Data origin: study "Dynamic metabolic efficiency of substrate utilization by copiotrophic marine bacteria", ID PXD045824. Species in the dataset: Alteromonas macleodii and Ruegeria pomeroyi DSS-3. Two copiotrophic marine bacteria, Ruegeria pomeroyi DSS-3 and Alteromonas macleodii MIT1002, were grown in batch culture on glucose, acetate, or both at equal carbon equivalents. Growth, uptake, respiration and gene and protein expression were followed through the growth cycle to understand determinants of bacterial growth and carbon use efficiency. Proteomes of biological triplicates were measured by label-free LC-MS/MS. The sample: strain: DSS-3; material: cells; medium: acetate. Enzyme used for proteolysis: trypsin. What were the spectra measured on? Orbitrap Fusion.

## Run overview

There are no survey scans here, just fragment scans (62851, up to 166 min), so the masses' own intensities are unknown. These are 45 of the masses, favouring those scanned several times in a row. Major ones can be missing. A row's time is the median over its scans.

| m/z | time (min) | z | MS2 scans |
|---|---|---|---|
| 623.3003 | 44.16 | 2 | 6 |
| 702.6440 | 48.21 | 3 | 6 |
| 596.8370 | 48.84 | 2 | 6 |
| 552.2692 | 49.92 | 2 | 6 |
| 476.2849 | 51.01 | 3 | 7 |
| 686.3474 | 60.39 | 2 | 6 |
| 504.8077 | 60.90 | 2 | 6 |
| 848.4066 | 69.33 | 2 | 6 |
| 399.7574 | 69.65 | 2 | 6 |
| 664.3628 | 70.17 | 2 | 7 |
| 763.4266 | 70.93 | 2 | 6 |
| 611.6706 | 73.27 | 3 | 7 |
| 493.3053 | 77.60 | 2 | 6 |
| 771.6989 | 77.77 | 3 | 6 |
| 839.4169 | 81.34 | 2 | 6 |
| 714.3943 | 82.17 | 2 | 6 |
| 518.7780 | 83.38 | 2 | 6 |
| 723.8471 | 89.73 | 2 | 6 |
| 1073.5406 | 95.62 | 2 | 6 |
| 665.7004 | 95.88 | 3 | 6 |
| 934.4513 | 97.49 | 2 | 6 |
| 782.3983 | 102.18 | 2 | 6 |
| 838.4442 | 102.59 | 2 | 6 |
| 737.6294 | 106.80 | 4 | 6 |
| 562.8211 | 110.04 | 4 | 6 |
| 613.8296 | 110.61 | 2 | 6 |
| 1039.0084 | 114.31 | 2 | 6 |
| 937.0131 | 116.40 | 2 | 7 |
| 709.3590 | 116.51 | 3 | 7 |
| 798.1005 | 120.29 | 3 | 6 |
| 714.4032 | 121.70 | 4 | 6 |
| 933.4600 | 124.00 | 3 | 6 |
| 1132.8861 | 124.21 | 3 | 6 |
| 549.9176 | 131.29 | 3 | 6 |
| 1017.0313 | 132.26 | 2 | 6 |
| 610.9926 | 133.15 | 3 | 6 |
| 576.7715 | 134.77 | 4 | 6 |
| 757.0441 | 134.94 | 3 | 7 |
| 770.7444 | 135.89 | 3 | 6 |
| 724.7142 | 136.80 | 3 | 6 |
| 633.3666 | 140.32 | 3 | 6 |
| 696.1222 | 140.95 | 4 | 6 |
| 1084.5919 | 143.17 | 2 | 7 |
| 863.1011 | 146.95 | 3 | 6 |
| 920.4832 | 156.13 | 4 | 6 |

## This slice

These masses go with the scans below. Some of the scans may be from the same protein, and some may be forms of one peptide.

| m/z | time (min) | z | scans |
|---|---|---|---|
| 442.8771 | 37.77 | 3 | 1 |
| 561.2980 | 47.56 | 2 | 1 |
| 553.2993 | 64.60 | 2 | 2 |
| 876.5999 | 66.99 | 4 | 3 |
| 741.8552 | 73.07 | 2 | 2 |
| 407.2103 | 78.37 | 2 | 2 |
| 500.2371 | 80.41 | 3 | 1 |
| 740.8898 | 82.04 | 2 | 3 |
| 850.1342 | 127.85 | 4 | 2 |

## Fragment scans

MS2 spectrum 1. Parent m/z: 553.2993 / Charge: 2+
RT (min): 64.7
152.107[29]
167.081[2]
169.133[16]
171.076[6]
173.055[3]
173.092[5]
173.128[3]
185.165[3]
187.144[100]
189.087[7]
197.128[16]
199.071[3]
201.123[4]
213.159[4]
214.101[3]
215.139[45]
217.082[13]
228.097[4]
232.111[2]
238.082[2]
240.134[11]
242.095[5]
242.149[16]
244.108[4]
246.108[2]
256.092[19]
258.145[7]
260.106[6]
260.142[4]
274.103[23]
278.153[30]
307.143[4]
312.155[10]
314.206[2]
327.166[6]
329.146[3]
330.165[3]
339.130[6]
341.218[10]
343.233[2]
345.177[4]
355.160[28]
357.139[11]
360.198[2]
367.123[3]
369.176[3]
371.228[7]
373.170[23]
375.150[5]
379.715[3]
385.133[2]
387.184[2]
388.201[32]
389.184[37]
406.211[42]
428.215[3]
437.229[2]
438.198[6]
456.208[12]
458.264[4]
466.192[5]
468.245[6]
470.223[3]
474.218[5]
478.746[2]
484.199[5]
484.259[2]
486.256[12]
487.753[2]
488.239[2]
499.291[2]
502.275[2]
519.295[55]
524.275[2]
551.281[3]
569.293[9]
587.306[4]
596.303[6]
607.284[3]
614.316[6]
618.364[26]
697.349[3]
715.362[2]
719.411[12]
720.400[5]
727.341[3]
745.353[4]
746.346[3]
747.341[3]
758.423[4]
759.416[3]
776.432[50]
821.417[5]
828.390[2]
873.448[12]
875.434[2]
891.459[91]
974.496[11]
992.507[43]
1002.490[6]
Assignment: LTDGTVIQMK
Probability correct: 99%
Protein: Large ribosomal subunit protein bL31 (rpmE, Q5LNE9)
Peak annotations: 278.153 is y2; 406.211 is y3; 519.295 is y4; 618.364 is y5; 719.411 is y6; 776.432 is y7; 891.459 is y8; 992.507 is y9; 215.139 is b2; 330.165 is b3; 387.184 is b4; 488.239 is b5; 587.306 is b6; 260.142 is y2-18; 388.201 is y3-18; 389.184 is y3-17; 758.423 is y7-18; 379.715 is y7-18^2; 873.448 is y8-18; 437.229 is y8-18^2; 974.496 is y9-18; 487.753 is y9-18^2; 197.128 is b2-18; 312.155 is b3-18; 369.176 is b4-18; 470.223 is b5-18; 569.293 is b6-18; 187.144 is a2; 173.055 is internal DG; 173.128 is internal TV-28; 185.165 is internal VI-28; 189.087 is internal TD-28; 199.071 is internal TD-18; 201.123 is internal TV; 213.159 is internal VI; 217.082 is internal TD; 232.111 is internal QM-28; 240.134 is internal GTV-18; 242.149 is internal IQ; 256.092 is internal TDG-18; 258.145 is internal GTV; 260.106 is internal QM; 274.103 is internal TDG; 314.206 is internal TVI; 341.218 is internal VIQ; 371.228 is internal GTVI; 373.170 is internal DGTV; 375.150 is internal TDGT

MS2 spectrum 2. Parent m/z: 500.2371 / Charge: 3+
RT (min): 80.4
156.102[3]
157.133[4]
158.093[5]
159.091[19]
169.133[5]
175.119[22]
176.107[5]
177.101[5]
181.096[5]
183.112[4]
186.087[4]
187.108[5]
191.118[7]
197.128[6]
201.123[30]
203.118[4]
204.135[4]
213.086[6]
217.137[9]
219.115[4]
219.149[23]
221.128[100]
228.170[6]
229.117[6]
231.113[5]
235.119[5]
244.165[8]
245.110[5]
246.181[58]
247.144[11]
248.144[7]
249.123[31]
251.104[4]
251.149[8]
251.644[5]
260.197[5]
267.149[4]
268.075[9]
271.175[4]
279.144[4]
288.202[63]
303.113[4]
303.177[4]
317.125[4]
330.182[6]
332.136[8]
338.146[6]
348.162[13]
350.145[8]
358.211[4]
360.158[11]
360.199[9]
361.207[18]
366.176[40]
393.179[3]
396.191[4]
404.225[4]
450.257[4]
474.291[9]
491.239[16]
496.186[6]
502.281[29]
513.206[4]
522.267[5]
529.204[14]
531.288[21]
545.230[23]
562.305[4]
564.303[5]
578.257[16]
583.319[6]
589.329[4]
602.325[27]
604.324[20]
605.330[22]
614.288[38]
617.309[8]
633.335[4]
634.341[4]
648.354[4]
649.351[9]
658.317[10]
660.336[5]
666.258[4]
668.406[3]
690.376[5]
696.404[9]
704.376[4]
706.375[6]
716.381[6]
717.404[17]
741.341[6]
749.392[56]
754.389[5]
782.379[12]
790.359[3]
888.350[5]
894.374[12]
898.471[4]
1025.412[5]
Assignment: DIHPDYHM(+15.99)IDVK
Probability correct: 65%
Could also be: DIHPDYH(+15.99)MIDVK [30%]
Too few site-determining ions to place the modification firmly.
Protein: Large ribosomal subunit protein bL31 (rpmE, Q5LNE9)
Peak annotations (first sequence): 246.181 is y2; 361.207 is y3; 474.291 is y4; 229.117 is b2; 366.176 is b3; 578.257 is b5; 1025.412 is b8; 513.206 is b8^2; 228.170 is y2-18; 348.162 is b3-18; 201.123 is a2
Further peaks fit a co-eluting peptide: DRLDNPAILMGQR (3+), giving 175.119 is y1; 303.177 is y2; 360.199 is y3; 491.239 is y4; 604.324 is y5; 614.288 is b5; 717.404 is y6; 782.379 is b7

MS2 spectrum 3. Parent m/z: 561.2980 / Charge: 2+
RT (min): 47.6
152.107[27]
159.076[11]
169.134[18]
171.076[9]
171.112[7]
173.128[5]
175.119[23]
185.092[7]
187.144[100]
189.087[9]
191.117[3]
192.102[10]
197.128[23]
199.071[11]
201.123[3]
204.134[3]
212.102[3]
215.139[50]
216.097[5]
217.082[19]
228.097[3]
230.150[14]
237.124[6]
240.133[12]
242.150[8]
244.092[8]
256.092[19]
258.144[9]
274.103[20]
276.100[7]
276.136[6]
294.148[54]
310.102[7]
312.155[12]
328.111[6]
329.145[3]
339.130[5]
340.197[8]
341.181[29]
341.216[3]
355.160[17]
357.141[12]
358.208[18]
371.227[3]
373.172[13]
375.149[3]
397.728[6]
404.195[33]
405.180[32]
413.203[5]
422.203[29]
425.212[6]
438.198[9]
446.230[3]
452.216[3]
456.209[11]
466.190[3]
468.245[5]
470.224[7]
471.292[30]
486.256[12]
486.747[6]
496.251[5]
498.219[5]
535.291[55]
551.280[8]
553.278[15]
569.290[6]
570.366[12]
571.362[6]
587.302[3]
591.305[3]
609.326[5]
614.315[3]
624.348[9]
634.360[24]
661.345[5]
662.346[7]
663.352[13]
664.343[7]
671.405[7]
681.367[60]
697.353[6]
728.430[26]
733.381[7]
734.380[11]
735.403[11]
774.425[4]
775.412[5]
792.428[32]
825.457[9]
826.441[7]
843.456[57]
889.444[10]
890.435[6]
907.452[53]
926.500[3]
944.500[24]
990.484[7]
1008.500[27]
Against scan 1, the neutral mass is about 16.00 Da heavier. The peaks in common include scan 1's b2 and b6. Shifted by that mass: scan 1's y2 to 294.148, y3 to 422.203, y4 to 535.291, y5 to 634.360, y6 to 735.403.
Assignment: LTDGTVIQM(+15.99)K
Probability correct: 99%
Protein: Large ribosomal subunit protein bL31 (rpmE, Q5LNE9)
Peak annotations: 294.148 is y2; 422.203 is y3; 535.291 is y4; 634.360 is y5; 735.403 is y6; 792.428 is y7; 907.452 is y8; 1008.500 is y9; 215.139 is b2; 587.302 is b6; 230.150 is y2-64; 276.136 is y2-18; 358.208 is y3-64; 404.195 is y3-18; 405.180 is y3-17; 471.292 is y4-64; 671.405 is y6-64; 728.430 is y7-64; 774.425 is y7-18; 843.456 is y8-64; 889.444 is y8-18; 890.435 is y8-17; 944.500 is y9-64; 990.484 is y9-18; 197.128 is b2-18; 312.155 is b3-18; 470.224 is b5-18; 569.290 is b6-18; 187.144 is a2; 240.133 is internal GTV-18; 256.092 is internal TDG-18; 258.144 is internal GTV; 274.103 is internal TDG; 341.216 is internal VIQ; 371.227 is internal GTVI; 373.172 is internal DGTV; 375.149 is internal TDGT

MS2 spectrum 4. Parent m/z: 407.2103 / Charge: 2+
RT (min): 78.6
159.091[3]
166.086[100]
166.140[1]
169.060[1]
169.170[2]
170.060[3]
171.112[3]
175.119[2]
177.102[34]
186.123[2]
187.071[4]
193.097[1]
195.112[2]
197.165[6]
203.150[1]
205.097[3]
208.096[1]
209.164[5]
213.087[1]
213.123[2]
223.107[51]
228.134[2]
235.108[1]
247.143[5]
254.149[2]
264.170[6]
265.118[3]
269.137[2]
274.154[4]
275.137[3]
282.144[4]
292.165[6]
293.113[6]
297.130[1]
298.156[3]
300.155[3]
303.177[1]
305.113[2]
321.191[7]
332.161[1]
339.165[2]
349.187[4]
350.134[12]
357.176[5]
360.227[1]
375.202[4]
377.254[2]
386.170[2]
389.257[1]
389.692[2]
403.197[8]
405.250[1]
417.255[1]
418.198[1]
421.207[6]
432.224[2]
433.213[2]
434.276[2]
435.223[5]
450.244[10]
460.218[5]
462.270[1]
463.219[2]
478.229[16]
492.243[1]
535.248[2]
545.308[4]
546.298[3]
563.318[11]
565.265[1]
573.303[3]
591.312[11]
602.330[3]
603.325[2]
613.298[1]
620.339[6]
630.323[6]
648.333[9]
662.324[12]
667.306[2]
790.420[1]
Assignment: KYEGLGF
Probability correct: 99%
Protein: Large ribosomal subunit protein bL31 (rpmE, Q5LNE9)
Peak annotations: 166.086 is y1; 223.107 is y2; 292.165 is b2; 421.207 is b3; 478.229 is b4; 591.312 is b5; 648.333 is b6; 205.097 is y2-18; 375.202 is y4-18; 667.306 is y6-18; 274.154 is b2-18; 275.137 is b2-17; 403.197 is b3-18; 460.218 is b4-18; 573.303 is b5-18; 630.323 is b6-18; 264.170 is a2; 563.318 is a5; 620.339 is a6; 169.060 is internal EG-18; 171.112 is internal GL; 187.071 is internal EG; 228.134 is internal GLG; 265.118 is internal YE-28; 282.144 is internal EGL-18; 293.113 is internal YE; 300.155 is internal EGL; 350.134 is internal YEG; 357.176 is internal EGLG; 463.219 is internal YEGL

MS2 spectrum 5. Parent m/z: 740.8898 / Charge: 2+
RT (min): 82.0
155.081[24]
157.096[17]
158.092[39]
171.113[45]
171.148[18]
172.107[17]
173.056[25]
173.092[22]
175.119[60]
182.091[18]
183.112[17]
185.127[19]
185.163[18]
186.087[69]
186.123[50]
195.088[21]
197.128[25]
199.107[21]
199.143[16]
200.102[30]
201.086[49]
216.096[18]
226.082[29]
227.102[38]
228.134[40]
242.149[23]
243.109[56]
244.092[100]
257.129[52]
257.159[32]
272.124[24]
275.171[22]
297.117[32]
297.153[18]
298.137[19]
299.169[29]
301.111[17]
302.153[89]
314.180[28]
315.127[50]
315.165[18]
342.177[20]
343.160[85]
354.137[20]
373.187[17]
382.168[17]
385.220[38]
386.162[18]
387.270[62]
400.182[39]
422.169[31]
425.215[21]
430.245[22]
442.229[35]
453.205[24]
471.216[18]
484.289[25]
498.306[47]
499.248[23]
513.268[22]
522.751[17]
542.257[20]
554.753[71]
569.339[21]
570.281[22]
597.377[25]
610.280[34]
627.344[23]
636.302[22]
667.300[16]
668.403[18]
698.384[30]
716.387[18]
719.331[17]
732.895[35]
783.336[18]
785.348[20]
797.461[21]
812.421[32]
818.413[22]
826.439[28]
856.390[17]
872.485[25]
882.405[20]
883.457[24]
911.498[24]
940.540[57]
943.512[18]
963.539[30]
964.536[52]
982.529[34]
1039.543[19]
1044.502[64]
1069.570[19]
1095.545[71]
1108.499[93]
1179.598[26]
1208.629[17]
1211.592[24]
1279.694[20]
Assignment: none found
Several fragments fit a peptide of similar m/z: GLMAPEVM(+15.99)TLC(+57.02)DK (2+), giving 171.113 is b2; 302.153 is b3; 422.169 is y3; 636.302 is y5; 783.336 is y6; 882.405 is y7; 1108.499 is y9

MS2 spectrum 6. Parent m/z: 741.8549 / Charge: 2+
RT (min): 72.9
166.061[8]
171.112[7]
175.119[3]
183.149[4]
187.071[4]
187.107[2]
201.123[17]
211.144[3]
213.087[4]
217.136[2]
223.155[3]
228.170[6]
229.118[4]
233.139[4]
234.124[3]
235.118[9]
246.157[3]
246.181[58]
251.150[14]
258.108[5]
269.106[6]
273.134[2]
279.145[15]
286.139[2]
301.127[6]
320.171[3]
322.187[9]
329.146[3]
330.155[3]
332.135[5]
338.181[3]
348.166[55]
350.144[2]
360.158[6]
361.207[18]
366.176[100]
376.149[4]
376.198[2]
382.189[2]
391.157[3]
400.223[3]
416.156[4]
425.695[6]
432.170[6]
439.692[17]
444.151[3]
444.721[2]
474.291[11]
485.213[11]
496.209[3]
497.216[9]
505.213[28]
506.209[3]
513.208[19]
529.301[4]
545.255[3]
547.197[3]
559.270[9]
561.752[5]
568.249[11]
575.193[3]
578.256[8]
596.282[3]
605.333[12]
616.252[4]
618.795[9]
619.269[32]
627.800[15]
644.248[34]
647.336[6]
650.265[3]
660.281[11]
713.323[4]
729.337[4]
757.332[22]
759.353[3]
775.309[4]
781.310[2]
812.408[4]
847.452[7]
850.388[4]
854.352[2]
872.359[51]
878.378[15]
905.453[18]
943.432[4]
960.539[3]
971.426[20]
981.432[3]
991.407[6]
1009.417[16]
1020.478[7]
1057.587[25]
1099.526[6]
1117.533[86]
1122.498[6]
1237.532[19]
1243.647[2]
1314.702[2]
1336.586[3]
Assignment: DIHPDYHMIDVK
Probability correct: 99%
Protein: Large ribosomal subunit protein bL31 (rpmE, Q5LNE9)
Peak annotations: 246.181 is y2; 361.207 is y3; 474.291 is y4; 605.333 is y5; 905.453 is y7; 1020.478 is y8; 1117.533 is y9; 559.270 is y9^2; 627.800 is y10^2; 229.118 is b2; 366.176 is b3; 578.256 is b5; 878.378 is b7; 439.692 is b7^2; 1009.417 is b8; 505.213 is b8^2; 1122.498 is b9; 561.752 is b9^2; 1237.532 is b10; 619.269 is b10^2; 1336.586 is b11; 228.170 is y2-18; 444.721 is y7-17^2; 1099.526 is y9-18; 618.795 is y10-18^2; 348.166 is b3-18; 991.407 is b8-18; 496.209 is b8-18^2; 201.123 is a2; 338.181 is a3; 850.388 is a7; 213.087 is internal PD; 223.155 is internal IH-28; 235.118 is internal HP; 251.150 is internal IH; 269.106 is internal HM; 273.134 is internal YH-28; 301.127 is internal YH; 350.144 is internal HPD; 360.158 is internal MID; 376.149 is internal PDY; 382.189 is internal HMI; 416.156 is internal DYH; 432.170 is internal YHM; 497.216 is internal HMID; 513.208 is internal HPDY; 545.255 is internal YHMI; 547.197 is internal DYHM; 644.248 is internal PDYHM; 757.332 is internal PDYHMI

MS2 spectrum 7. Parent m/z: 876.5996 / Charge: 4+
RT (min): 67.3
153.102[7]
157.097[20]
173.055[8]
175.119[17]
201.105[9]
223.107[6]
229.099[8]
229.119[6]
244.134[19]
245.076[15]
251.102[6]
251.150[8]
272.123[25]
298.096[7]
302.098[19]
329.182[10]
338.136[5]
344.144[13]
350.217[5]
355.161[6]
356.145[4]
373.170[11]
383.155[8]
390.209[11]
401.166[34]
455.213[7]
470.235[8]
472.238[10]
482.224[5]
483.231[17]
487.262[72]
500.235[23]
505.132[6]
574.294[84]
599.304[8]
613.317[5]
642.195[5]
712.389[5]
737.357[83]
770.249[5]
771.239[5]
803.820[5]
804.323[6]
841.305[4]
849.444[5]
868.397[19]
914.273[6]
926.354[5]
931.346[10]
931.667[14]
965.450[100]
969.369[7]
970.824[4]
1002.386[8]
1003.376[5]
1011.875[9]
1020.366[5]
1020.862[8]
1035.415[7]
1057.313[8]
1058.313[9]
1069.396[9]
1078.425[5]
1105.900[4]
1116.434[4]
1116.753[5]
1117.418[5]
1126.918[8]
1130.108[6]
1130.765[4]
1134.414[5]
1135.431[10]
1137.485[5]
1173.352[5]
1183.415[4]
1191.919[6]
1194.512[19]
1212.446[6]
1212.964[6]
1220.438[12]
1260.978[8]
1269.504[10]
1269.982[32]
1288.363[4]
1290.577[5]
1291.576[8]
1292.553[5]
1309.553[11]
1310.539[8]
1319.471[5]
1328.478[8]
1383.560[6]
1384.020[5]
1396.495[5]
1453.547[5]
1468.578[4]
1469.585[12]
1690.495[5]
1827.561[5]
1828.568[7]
Assignment: no peptide assigned

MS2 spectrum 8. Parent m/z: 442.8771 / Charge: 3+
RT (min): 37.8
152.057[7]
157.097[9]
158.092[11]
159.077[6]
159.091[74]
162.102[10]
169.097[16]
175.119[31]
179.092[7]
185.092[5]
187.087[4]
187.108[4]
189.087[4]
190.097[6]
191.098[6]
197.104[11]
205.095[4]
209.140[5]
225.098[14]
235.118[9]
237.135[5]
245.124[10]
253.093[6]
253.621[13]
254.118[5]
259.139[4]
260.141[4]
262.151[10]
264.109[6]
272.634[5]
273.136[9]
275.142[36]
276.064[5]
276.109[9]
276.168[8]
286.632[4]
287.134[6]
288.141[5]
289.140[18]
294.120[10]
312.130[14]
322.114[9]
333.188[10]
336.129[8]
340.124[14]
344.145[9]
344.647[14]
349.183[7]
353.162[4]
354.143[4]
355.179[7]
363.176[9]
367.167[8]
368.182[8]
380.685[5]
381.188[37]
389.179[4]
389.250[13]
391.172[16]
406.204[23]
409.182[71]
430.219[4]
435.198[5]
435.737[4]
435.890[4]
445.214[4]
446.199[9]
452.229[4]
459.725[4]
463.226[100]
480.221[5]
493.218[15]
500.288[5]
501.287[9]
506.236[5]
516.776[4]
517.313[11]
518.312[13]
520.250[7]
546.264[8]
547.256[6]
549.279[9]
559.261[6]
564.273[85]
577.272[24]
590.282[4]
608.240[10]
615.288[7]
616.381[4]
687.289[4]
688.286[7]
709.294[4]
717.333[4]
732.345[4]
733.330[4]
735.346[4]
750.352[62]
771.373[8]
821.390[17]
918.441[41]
Assignment: PSSHPAWTGGSSR
Probability correct: 99%
Protein: Large ribosomal subunit protein bL31 (rpmE, Q5LNE9)
Peak annotations: 175.119 is y1; 262.151 is y2; 349.183 is y3; 406.204 is y4; 463.226 is y5; 564.273 is y6; 750.352 is y7; 821.390 is y8; 918.441 is y9; 459.725 is y9^2; 615.288 is y12^2; 185.092 is b2; 409.182 is b4; 205.095 is b4^2; 506.236 is b5; 253.621 is b5^2; 577.272 is b6; 289.140 is b6^2; 158.092 is y1-17; 245.124 is y2-17; 389.179 is y4-17; 445.214 is y5-18; 446.199 is y5-17; 546.264 is y6-18; 732.345 is y7-18; 733.330 is y7-17; 367.167 is y7-17^2; 391.172 is b4-18; 559.261 is b6-18; 157.097 is a2; 381.188 is a4; 549.279 is a6; 159.077 is internal TG; 169.097 is internal PA; 197.104 is internal SH-28; 225.098 is internal SH; 235.118 is internal HP; 294.120 is internal SSH-18; 312.130 is internal SSH; 355.179 is internal PAW; 159.091 is imm W

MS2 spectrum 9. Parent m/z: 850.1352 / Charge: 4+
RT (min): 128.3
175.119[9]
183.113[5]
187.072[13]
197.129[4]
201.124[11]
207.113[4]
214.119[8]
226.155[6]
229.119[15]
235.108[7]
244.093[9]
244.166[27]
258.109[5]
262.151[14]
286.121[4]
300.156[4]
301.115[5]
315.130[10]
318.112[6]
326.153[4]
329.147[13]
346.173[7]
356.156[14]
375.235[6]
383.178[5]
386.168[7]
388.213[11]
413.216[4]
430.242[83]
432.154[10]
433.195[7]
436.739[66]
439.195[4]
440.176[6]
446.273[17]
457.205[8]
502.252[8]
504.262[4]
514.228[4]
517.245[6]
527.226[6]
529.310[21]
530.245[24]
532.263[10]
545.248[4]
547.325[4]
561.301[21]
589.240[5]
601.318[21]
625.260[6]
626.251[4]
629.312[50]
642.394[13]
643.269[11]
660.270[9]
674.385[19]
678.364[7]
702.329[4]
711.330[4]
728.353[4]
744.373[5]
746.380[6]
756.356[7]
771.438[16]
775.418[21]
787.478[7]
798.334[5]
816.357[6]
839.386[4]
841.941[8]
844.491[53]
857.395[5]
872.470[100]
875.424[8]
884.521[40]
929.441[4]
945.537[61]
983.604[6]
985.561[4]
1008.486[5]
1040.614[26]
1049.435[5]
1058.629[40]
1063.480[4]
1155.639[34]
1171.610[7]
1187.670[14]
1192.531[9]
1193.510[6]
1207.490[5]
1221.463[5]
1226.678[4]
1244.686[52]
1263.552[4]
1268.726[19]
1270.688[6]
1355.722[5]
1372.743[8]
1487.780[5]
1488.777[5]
Assignment: no reliable match

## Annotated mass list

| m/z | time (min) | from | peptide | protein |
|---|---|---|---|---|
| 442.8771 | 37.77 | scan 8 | PSSHPAWTGGSSR | rpmE |
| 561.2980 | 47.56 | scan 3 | LTDGTVIQM(+15.99)K | rpmE |
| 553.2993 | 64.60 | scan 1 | LTDGTVIQMK | rpmE |
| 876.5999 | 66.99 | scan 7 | unknown | - |
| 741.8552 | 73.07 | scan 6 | DIHPDYHMIDVK | rpmE |
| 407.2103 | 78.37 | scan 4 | KYEGLGF | rpmE |
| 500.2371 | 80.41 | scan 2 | DIHPDYHM(+15.99)IDVK (site uncertain) | rpmE |
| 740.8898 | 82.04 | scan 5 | unknown | - |
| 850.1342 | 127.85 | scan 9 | unknown | - |

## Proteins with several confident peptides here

- Scans 1, 2, 3, 4, 6 and 8: 4 peptides of Large ribosomal subunit protein bL31 (rpmE, Q5LNE9). These scans cover residues 4-25, 41-53 and 67-73 of its 73 residues.